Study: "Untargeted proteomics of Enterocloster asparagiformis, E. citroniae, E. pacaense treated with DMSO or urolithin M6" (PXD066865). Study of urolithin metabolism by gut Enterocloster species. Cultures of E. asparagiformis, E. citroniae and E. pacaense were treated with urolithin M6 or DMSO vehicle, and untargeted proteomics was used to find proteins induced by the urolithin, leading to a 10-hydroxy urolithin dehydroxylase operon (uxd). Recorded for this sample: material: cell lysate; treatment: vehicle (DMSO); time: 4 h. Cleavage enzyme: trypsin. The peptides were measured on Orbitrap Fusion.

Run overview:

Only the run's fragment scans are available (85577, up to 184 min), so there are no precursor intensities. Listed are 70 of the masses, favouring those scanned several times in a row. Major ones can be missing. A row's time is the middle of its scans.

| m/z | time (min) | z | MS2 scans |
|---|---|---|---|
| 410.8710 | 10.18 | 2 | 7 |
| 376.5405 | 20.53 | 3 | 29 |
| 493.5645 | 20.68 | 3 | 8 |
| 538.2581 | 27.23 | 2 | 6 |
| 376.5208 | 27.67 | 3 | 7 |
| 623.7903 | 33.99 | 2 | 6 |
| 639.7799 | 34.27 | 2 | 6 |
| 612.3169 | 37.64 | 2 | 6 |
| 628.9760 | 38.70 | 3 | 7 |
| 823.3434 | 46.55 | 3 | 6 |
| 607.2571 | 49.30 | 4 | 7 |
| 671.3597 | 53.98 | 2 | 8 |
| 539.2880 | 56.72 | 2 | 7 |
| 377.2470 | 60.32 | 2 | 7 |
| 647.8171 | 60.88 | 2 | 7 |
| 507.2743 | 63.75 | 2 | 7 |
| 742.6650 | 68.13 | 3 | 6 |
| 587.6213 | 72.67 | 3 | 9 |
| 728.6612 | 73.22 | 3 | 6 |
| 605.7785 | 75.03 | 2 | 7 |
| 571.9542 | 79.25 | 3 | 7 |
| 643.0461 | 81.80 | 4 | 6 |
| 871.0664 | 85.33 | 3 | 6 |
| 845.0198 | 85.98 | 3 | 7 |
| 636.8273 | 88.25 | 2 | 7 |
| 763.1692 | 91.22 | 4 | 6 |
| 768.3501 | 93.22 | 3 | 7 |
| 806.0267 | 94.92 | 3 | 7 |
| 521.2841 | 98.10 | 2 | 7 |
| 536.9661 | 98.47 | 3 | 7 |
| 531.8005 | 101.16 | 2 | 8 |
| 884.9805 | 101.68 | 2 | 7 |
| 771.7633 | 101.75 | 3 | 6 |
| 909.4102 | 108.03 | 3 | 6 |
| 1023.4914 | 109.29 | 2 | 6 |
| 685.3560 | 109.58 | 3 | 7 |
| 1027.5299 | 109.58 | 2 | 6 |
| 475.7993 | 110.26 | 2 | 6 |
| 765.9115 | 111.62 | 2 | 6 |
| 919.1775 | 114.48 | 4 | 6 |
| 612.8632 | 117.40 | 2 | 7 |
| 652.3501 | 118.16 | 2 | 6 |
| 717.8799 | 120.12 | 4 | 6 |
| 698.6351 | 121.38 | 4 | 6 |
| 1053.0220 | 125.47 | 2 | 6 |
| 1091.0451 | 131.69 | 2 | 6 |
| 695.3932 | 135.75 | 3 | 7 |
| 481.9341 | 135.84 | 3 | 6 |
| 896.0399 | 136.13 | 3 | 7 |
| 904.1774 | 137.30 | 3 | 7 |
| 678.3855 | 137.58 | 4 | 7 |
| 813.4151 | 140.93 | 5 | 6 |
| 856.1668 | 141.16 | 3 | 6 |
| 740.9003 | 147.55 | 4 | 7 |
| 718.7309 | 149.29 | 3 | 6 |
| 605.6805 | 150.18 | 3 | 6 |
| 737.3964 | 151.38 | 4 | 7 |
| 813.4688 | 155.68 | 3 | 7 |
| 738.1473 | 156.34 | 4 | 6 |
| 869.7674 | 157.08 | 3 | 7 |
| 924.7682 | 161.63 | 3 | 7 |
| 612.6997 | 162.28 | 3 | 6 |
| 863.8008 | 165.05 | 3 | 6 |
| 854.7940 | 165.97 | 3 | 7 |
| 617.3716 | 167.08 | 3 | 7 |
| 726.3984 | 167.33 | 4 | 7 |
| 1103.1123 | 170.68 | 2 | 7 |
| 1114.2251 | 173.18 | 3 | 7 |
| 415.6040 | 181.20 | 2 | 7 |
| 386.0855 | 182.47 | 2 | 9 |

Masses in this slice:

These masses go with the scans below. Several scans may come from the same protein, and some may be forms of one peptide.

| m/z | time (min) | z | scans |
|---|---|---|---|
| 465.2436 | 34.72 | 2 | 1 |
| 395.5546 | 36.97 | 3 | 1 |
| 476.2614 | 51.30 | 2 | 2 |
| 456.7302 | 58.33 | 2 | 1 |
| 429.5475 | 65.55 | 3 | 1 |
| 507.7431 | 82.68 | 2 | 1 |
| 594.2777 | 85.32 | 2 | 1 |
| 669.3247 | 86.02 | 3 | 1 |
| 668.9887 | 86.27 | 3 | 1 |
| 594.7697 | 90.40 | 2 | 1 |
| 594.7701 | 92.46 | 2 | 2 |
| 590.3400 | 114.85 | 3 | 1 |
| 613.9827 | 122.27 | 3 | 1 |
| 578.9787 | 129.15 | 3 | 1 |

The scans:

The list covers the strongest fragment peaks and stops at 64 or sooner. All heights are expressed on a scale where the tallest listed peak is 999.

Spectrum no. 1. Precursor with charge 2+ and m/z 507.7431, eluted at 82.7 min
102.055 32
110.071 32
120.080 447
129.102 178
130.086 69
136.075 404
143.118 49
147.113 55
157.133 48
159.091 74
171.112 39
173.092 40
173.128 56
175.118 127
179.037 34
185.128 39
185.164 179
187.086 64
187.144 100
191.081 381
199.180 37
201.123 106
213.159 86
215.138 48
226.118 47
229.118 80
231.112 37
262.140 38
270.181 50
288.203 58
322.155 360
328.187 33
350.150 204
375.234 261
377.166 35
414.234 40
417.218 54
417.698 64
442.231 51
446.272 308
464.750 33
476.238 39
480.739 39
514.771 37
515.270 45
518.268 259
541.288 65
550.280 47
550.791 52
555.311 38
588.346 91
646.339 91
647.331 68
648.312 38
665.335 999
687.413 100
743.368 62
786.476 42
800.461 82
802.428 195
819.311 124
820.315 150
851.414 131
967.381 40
Proposed sequence: YWFTNQR - 0.99
Source protein: PH domain-containing protein (CLOSTASPAR_02936, C0D0Z9, [Clostridium] asparagiforme)
Fragment matches: 175.12 (y1 +R); 417.22 (y3 +NQ); 518.27 (y4 +T); 665.34 (y5 +F); 851.41 (y6 +W); 350.15 (b2 +YW); 648.31 (y5-NH3); 417.70 (y6-NH3++); 322.16 (a2); 120.08 (Imm-F); 136.08 (Imm-Y); 159.09 (Imm-W)
Apparently also in the isolation window: DLVVTAIQR/2 at m/z 507.80, with 229.12 (b2); 328.19 (b3); 588.35 (y5); 687.41 (y6); 786.48 (y7)

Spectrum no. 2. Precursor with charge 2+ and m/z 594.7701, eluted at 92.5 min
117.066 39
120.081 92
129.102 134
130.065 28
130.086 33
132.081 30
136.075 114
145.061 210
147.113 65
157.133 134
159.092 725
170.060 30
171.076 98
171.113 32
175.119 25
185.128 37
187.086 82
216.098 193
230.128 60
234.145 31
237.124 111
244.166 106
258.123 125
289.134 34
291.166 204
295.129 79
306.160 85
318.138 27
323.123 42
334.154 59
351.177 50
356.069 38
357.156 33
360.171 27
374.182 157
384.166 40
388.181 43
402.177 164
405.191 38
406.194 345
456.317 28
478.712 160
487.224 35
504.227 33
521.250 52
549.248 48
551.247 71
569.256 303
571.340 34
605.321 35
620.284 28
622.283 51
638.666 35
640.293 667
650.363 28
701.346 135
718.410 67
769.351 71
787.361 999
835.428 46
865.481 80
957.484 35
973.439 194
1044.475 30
Proposed sequence: SGAWFAYN(+0.98)GSK - 0.99
Source protein: Protein RecA (recA, A0ABV1D8F6, Enterocloster hominis)
Fragment matches: 147.11 (y1 +K); 234.15 (y2 +S); 291.17 (y3 +G); 406.19 (y4 +N(+0.98)); 569.26 (y5 +Y); 640.29 (y6 +A); 787.36 (y7 +F); 973.44 (y8 +W); 487.22 (y8++); 1044.48 (y9 +A); 551.25 (y10++ +G); 145.06 (b2 +SG); 216.10 (b3 +A); 402.18 (b4 +W); 549.25 (b5 +F); 620.28 (b6 +A); 129.10 (y1-H2O); 130.09 (y1-NH3); 388.18 (y4-H2O); 622.28 (y6-H2O); 769.35 (y7-H2O); 478.71 (y8-NH3++); 384.17 (b4-H2O); 117.07 (a2); 374.18 (a4); 521.25 (a5); 230.13 (int AW-CO); 258.12 (int AW); 306.16 (int WF-CO); 334.15 (int WF); 405.19 (int AWF); 120.08 (Imm-F); 136.08 (Imm-Y); 159.09 (Imm-W)

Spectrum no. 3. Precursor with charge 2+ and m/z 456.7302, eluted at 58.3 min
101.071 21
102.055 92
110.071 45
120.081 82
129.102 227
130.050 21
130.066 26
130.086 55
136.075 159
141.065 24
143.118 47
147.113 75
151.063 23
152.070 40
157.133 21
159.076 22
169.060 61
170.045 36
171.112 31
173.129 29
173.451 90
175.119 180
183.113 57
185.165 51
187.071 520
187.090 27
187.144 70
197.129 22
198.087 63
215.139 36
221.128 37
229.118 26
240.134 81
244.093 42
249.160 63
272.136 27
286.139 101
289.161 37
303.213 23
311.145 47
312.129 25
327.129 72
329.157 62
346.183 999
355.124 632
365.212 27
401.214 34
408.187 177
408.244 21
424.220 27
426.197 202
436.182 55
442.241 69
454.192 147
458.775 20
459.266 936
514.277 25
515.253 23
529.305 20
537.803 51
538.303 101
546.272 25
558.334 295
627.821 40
Proposed sequence: (-17.03)-QGGEVIGNR - 0.99
Source protein: Protein RecA (recA, A0ABV1D8F6, Enterocloster hominis)
Fragment matches: 175.12 (y1 +R); 289.16 (y2 +N); 346.18 (y3 +G); 459.27 (y4 +I); 558.33 (y5 +V); 401.21 (y8++ +GGE); 169.06 (b2 +(-17.03)-QG); 355.12 (b4 +GE); 454.19 (b5 +V); 272.14 (y2-NH3); 329.16 (y3-NH3); 442.24 (y4-NH3); 436.18 (b5-H2O); 141.07 (a2); 198.09 (a3); 327.13 (a4); 426.20 (a5); 143.12 (int IG-CO); 159.08 (int GE-CO); 171.11 (int IG); 187.07 (int GE); 229.12 (int EV); 244.09 (int GGE); 286.14 (int GEV); 101.07 (Imm-Q); 102.06 (Imm-E)

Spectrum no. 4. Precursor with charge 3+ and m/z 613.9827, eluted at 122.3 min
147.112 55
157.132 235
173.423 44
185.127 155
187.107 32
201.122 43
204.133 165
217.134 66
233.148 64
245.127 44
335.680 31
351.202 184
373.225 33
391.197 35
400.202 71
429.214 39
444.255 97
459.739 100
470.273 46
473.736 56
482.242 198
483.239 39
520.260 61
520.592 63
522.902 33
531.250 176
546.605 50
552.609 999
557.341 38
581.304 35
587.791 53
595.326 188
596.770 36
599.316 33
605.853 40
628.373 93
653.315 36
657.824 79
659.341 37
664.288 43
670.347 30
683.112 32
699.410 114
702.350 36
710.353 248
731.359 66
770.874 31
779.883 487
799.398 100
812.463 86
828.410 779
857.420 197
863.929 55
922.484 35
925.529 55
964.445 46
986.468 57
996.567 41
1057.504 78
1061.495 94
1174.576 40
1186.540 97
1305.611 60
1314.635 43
Proposed sequence: IAPPFKEAEFDIMFGK - 0.99
Source protein: Protein RecA (recA, A0ABV1D8F6, Enterocloster hominis)
Fragment matches: 147.11 (y1 +K); 204.13 (y2 +G); 351.20 (y3 +F); 482.24 (y4 +M); 595.33 (y5 +I); 710.35 (y6 +D); 857.42 (y7 +F); 429.21 (y7++); 986.47 (y8 +E); 1057.50 (y9 +A); 1186.54 (y10 +E); 1314.64 (y11 +K); 657.82 (y11++); 731.36 (y12++ +F); 779.88 (y13++ +P); 520.26 (y13+++); 828.41 (y14++ +P); 552.61 (y14+++); 863.93 (y15++ +A); 185.13 (b2 +IA); 187.11 (y2-NH3); 770.87 (y13-H2O++); 157.13 (a2); 217.13 (int PF-CO); 245.13 (int PF); 373.23 (int PFK); 470.27 (int PPFK); 599.32 (int PPFKE); 520.59 (y13+++ M+1)

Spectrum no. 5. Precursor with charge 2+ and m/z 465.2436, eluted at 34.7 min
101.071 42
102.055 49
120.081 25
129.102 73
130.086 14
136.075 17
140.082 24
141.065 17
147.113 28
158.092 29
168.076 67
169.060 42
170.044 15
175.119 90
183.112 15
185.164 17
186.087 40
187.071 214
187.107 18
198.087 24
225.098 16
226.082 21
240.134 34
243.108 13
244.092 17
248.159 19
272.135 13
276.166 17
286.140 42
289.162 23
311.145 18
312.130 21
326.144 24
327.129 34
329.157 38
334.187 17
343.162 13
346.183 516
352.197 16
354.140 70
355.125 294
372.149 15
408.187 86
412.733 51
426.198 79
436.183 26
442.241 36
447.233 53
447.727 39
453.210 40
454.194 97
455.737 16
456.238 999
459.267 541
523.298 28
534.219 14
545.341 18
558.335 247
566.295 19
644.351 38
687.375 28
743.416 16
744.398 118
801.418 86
Against scan 3, this peptide measures about 17.03 Da heavier. The peaks in common include that scan's y1, y2, y3, y4 and y5. Moved by the same mass: that scan's b2 to 186.09, b4 to 372.15.
Proposed sequence: QGGEVIGNR - 0.99
Source protein: Protein RecA (recA, A0ABV1D8F6, Enterocloster hominis)
Fragment matches: 175.12 (y1 +R); 289.16 (y2 +N); 346.18 (y3 +G); 459.27 (y4 +I); 558.34 (y5 +V); 687.38 (y6 +E); 744.40 (y7 +G); 801.42 (y8 +G); 186.09 (b2 +QG); 243.11 (b3 +G); 372.15 (b4 +E); 272.14 (y2-NH3); 329.16 (y3-NH3); 442.24 (y4-NH3); 168.08 (b2-H2O); 169.06 (b2-NH3); 225.10 (b3-H2O); 226.08 (b3-NH3); 354.14 (b4-H2O); 355.13 (b4-NH3); 453.21 (b5-H2O); 454.19 (b5-NH3); 566.30 (b6-H2O); 101.07 (a1); 158.09 (a2); 456.24 (prec-H2O++); 187.07 (int GE); 244.09 (int GGE); 286.14 (int GEV); 343.16 (int GGEV); 102.06 (Imm-E)

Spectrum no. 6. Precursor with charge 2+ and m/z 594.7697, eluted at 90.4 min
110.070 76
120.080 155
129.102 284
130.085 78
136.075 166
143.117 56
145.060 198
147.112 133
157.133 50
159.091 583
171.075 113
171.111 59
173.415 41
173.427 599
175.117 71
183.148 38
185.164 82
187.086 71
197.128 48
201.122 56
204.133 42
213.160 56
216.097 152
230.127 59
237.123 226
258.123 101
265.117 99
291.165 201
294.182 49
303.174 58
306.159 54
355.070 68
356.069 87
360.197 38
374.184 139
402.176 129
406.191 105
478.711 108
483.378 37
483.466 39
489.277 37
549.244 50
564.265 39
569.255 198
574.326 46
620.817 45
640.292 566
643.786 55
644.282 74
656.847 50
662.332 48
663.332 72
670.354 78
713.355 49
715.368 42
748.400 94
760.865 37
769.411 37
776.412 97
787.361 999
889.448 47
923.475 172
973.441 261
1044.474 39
The same precursor as scan 2, but 2 min earlier. Recurring here: that scan's y1, y3, y4, y5, y6, y7, y8 and y9.
Proposed sequence: SGAWFAYN(+0.98)GSK - 0.99
Source protein: Protein RecA (recA, A0ABV1D8F6, Enterocloster hominis)
Fragment matches: 147.11 (y1 +K); 291.17 (y3 +GS); 406.19 (y4 +N(+0.98)); 569.26 (y5 +Y); 640.29 (y6 +A); 787.36 (y7 +F); 973.44 (y8 +W); 1044.47 (y9 +A); 145.06 (b2 +SG); 216.10 (b3 +A); 402.18 (b4 +W); 549.24 (b5 +F); 129.10 (y1-H2O); 130.09 (y1-NH3); 478.71 (y8-NH3++); 230.13 (int AW-CO); 258.12 (int AW); 120.08 (Imm-F); 136.08 (Imm-Y); 159.09 (Imm-W)

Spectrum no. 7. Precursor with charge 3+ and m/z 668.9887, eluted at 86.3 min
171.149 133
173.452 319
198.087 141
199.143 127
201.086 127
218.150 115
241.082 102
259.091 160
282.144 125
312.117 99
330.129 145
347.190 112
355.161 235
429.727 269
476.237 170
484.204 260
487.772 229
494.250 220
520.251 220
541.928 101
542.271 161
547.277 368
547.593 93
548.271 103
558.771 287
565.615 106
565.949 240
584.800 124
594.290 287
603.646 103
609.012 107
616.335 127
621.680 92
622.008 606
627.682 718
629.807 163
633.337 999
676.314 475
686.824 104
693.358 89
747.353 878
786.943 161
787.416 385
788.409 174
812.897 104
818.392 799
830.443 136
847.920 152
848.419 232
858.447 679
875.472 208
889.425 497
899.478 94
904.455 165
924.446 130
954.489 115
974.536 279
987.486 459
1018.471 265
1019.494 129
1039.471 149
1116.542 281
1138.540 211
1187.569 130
Proposed sequence: ARYELPGAEEAAAEAEEAK - 0.99
Source protein: Protein RecA (recA, A0ABV1D8F6, Enterocloster hominis)
Fragment matches: 218.15 (y2 +AK); 347.19 (y3 +E); 476.24 (y4 +E); 547.28 (y5 +A); 676.31 (y6 +E); 747.35 (y7 +A); 818.39 (y8 +A); 889.43 (y9 +A); 1018.47 (y10 +E); 686.82 (y14++); 520.25 (b4); 633.34 (b5 +L); 787.42 (b7 +PG); 858.45 (b8 +A); 429.73 (b8++); 987.49 (b9 +E); 494.25 (b9++); 1116.54 (b10 +E); 558.77 (b10++); 1187.57 (b11 +A); 594.29 (b11++); 629.81 (b12++ +A); 201.09 (int AE); 241.08 (int EE-H2O); 259.09 (int EE); 312.12 (int AEE-H2O); 330.13 (int AEE); 355.16 (int PGAE); 484.20 (int PGAEE)

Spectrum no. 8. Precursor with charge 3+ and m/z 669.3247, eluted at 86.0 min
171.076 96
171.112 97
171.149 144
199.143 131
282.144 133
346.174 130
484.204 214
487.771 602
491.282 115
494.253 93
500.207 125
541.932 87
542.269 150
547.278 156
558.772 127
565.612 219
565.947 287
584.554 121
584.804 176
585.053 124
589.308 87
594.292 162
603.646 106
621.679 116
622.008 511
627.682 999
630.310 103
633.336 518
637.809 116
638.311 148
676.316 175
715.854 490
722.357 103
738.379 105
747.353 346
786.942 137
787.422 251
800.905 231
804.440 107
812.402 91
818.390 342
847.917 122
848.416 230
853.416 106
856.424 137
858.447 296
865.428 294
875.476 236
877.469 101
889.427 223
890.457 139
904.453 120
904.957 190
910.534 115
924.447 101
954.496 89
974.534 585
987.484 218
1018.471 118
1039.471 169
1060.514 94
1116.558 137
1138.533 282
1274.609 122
Proposed sequence: ARYELPGAEEAAAEAEEAK selected as M+1 - 0.99
Source protein: Protein RecA (recA, A0ABV1D8F6, Enterocloster hominis)
Fragment matches: 547.28 (y5); 676.32 (y6 +E); 747.35 (y7 +A); 818.39 (y8 +A); 889.43 (y9 +A); 1018.47 (y10 +E); 633.34 (b5); 787.42 (b7 +PG); 858.45 (b8 +A); 987.48 (b9 +E); 494.25 (b9++); 558.77 (b10++ +E); 594.29 (b11++ +A); 484.20 (int PGAEE)

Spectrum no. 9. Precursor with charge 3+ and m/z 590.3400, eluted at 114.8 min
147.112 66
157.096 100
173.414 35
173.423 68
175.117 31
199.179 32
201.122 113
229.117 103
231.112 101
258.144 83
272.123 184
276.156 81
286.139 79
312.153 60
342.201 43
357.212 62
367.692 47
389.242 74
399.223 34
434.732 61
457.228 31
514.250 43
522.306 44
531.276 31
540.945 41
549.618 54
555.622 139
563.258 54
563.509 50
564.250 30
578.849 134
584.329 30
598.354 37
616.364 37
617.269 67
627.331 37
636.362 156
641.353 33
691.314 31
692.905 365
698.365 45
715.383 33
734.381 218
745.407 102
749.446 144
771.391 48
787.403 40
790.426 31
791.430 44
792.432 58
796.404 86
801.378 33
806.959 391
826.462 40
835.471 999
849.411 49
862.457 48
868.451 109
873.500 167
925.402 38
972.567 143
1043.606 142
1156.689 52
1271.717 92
Proposed sequence: VGDILDLAVKENIIEK - 0.99
Source protein: Protein RecA (recA, A0ABV1D8F6, Enterocloster hominis)
Fragment matches: 147.11 (y1 +K); 276.16 (y2 +E); 389.24 (y3 +I); 616.36 (y5 +NI); 745.41 (y6 +E); 873.50 (y7 +K); 972.57 (y8 +V); 1043.61 (y9 +A); 522.31 (y9++); 1156.69 (y10 +L); 578.85 (y10++); 1271.72 (y11 +D); 636.36 (y11++); 692.91 (y12++ +L); 749.45 (y13++ +I); 806.96 (y14++ +D); 835.47 (y15++ +G); 157.10 (b2 +VG); 272.12 (b3 +D); 258.14 (y2-H2O); 598.35 (y5-H2O); 826.46 (y15-H2O++); 584.33 (prec-H2O+++); 201.12 (int DI-CO); 229.12 (int DI); 286.14 (int GDI); 342.20 (int DIL); 357.21 (int VKE); 399.22 (int GDIL); 457.23 (int DILD)

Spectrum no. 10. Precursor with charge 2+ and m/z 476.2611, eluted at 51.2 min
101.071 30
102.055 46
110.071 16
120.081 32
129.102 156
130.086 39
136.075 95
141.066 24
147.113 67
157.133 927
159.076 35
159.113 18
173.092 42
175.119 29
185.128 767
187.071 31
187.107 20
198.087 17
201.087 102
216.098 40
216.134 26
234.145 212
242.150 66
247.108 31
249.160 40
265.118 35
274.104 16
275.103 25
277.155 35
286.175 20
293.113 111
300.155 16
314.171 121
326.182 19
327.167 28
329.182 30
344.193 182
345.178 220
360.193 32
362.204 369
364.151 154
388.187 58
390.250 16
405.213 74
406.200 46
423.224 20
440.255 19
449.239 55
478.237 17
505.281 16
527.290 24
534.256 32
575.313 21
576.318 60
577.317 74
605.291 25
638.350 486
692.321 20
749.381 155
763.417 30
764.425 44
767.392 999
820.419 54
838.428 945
Proposed sequence: IAEYIQSK - 0.99
Source protein: PH domain-containing protein (CLOSTASPAR_02936, C0D0Z9, [Clostridium] asparagiforme)
Fragment matches: 147.11 (y1 +K); 234.15 (y2 +S); 362.20 (y3 +Q); 638.35 (y5 +YI); 767.39 (y6 +E); 838.43 (y7 +A); 185.13 (b2 +IA); 314.17 (b3 +E); 129.10 (y1-H2O); 130.09 (y1-NH3); 216.13 (y2-H2O); 344.19 (y3-H2O); 345.18 (y3-NH3); 749.38 (y6-H2O); 820.42 (y7-H2O); 157.13 (a2); 286.18 (a3); 173.09 (int AE-CO); 198.09 (int QS-H2O); 201.09 (int AE); 216.10 (int QS); 242.15 (int IQ); 249.16 (int YI-CO); 265.12 (int EY-CO); 275.10 (int EY-H2O); 277.16 (int YI); 293.11 (int EY); 329.18 (int IQS); 364.15 (int AEY); 388.19 (int EYI-H2O); 405.21 (int YIQ); 406.20 (int EYI); 534.26 (int EYIQ); 101.07 (Imm-Q); 102.06 (Imm-E); 136.08 (Imm-Y)

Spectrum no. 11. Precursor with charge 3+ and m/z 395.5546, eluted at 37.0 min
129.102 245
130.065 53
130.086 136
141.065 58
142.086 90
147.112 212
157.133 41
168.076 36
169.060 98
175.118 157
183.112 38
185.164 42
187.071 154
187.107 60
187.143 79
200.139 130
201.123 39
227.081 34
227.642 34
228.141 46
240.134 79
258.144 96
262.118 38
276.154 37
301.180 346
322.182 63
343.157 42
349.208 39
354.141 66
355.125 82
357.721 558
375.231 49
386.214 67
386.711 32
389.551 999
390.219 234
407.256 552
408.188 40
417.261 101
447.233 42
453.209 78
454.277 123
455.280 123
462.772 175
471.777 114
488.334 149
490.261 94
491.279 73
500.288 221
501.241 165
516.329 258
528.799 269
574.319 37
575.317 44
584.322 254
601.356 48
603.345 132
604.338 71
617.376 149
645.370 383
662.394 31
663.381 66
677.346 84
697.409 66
Proposed sequence: QGGEVIGNRVR - 0.99
Source protein: Protein RecA (recA, A0ABV1D8F6, Enterocloster hominis)
Fragment matches: 175.12 (y1 +R); 601.36 (y5); 301.18 (y5++); 357.72 (y6++ +I); 407.26 (y7++ +V); 471.78 (y8++ +E); 500.29 (y9++ +G); 528.80 (y10++ +G); 584.32 (y5-NH3); 697.41 (y6-NH3); 349.21 (y6-NH3++); 462.77 (y8-H2O++); 491.28 (y9-H2O++); 168.08 (b2-H2O); 169.06 (b2-NH3); 354.14 (b4-H2O); 355.13 (b4-NH3); 453.21 (b5-H2O); 447.23 (b9-H2O++); 389.55 (prec-H2O+++); 187.07 (int GE)

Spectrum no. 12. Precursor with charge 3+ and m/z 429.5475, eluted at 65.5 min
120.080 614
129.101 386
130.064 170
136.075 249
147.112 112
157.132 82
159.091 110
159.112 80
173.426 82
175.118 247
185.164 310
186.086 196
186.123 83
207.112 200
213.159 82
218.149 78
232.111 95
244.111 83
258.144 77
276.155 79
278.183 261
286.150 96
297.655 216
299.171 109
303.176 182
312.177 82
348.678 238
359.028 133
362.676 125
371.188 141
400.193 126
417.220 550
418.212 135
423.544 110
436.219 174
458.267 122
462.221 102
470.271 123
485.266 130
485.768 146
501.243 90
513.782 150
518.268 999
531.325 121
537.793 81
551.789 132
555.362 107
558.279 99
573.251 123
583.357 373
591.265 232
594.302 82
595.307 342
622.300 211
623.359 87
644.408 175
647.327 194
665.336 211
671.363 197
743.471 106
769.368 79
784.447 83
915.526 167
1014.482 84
Compared with scan 1, the neutral mass is about 272.15 Da heavier. The peaks in common include scan 1's y1, y3, y4 and y5. Shifted by that mass: that scan's b2 to 622.30 (b5 here).
Proposed sequence: SGKYWFTNQR - 0.99
Source protein: PH domain-containing protein (CLOSTASPAR_02936, C0D0Z9, [Clostridium] asparagiforme)
Fragment matches: 175.12 (y1 +R); 303.18 (y2 +Q); 417.22 (y3 +N); 518.27 (y4 +T); 665.34 (y5 +F); 1014.48 (y7 +YW); 436.22 (b4); 622.30 (b5 +W); 769.37 (b6 +F); 286.15 (y2-NH3); 400.19 (y3-NH3); 501.24 (y4-NH3); 647.33 (y5-H2O); 418.21 (b4-H2O); 594.30 (a5); 423.54 (prec-H2O+++); 120.08 (Imm-F); 136.08 (Imm-Y); 159.09 (Imm-W)

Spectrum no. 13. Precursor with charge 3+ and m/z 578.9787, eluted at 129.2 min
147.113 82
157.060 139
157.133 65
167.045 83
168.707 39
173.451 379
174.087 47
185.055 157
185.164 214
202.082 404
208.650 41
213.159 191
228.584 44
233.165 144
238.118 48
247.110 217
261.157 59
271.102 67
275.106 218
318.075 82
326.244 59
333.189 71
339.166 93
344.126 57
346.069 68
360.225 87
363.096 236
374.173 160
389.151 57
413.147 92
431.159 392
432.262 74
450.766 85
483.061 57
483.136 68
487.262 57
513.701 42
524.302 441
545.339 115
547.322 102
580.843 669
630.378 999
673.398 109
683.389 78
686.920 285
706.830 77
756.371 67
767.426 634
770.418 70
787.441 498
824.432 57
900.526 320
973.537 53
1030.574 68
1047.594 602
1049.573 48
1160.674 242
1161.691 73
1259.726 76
Proposed sequence: SNC[+58.0055]IVIFINQLREK - 0.90
Source protein: Protein RecA (recA, A0ABV1D8F6, Enterocloster hominis)
Fragment matches: 147.11 (y1 +K); 545.34 (y4 +LRE); 673.40 (y5 +Q); 787.44 (y6 +N); 900.53 (y7 +I); 450.77 (y7++); 1047.59 (y8 +F); 524.30 (y8++); 1160.67 (y9 +I); 580.84 (y9++); 630.38 (y10++ +V); 686.92 (y11++ +I); 767.43 (y12++ +C[+58.0055]); 202.08 (b2 +SN); 363.10 (b3 +C[+58.0055]); 770.42 (y6-NH3); 1030.57 (y8-NH3); 185.06 (b2-NH3); 346.07 (b3-NH3); 174.09 (a2); 185.16 (int IV-CO); 213.16 (int IV); 233.17 (int IF-CO); 247.11 (int C[+58.0055]I-CO); 261.16 (int IF); 275.11 (int C[+58.0055]I); 326.24 (int IVI); 360.23 (int VIF); 374.17 (int C[+58.0055]IV); 389.15 (int NC[+58.0055]I)

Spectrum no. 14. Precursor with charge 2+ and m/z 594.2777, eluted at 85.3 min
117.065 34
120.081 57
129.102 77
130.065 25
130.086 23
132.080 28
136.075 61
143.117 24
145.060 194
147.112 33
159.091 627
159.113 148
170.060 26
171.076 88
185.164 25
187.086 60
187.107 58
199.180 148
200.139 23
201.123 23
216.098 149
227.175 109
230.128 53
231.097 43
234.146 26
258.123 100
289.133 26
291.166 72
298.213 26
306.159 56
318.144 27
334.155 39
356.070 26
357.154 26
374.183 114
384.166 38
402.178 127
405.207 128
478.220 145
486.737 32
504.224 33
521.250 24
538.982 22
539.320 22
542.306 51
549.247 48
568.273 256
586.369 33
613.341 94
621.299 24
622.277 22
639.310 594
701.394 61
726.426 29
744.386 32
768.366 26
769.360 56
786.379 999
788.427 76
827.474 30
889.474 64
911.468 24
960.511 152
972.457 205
Against scan 6, the neutral mass is about 0.98 Da lighter. Recurring here: that scan's b2, b3, b4, b5, y1 and y3. Moved by the same mass: scan 6's y4 to 405.21, y5 to 568.27, y6 to 639.31, y7 to 786.38, y8 to 972.46.
Proposed sequence: SGAWFAYNGSK - 0.99
Source protein: Protein RecA (recA, A0ABV1D8F6, Enterocloster hominis)
Fragment matches: 147.11 (y1 +K); 234.15 (y2 +S); 291.17 (y3 +G); 405.21 (y4 +N); 568.27 (y5 +Y); 639.31 (y6 +A); 786.38 (y7 +F); 972.46 (y8 +W); 486.74 (y8++); 145.06 (b2 +SG); 216.10 (b3 +A); 402.18 (b4 +W); 549.25 (b5 +F); 129.10 (y1-H2O); 130.09 (y1-NH3); 621.30 (y6-H2O); 622.28 (y6-NH3); 768.37 (y7-H2O); 769.36 (y7-NH3); 478.22 (y8-NH3++); 384.17 (b4-H2O); 117.07 (a2); 374.18 (a4); 521.25 (a5); 230.13 (int AW-CO); 258.12 (int AW); 306.16 (int WF-CO); 334.16 (int WF); 120.08 (Imm-F); 136.08 (Imm-Y); 159.09 (Imm-W)

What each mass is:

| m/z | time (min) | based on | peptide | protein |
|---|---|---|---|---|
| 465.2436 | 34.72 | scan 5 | QGGEVIGNR | recA |
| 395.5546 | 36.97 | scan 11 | QGGEVIGNRVR | recA |
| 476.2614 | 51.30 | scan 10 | IAEYIQSK | PH domain-containing protein (C0D0Z9) |
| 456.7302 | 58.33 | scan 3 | (-17.03)-QGGEVIGNR | recA |
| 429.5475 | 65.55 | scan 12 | SGKYWFTNQR | PH domain-containing protein (C0D0Z9) |
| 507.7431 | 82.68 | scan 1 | YWFTNQR | PH domain-containing protein (C0D0Z9) |
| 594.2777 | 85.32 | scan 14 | SGAWFAYNGSK | recA |
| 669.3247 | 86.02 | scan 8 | ARYELPGAEEAAAEAEEAK selected as M+1 | recA |
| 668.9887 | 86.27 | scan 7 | ARYELPGAEEAAAEAEEAK | recA |
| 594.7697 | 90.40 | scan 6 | SGAWFAYN(+0.98)GSK | recA |
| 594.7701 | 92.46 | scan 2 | SGAWFAYN(+0.98)GSK | recA |
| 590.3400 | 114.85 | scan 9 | VGDILDLAVKENIIEK | recA |
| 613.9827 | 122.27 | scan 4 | IAPPFKEAEFDIMFGK | recA |
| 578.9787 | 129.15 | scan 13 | SNC[+58.0055]IVIFINQLREK | recA |

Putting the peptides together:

- Scans 1, 10 and 12: 3 peptides of PH domain-containing protein (CLOSTASPAR_02936, C0D0Z9, [Clostridium] asparagiforme). These scans cover residues 33-42 and 99-106 of its 108 residues.
- Scans 2, 3, 4, 5, 6, 7, 8, 9, 11, 13 and 14: 7 peptides of Protein RecA (recA, A0ABV1D8F6, Enterocloster hominis). These scans cover residues 199-212, 247-257, 265-280, 285-311 and 339-357 of its 389 residues.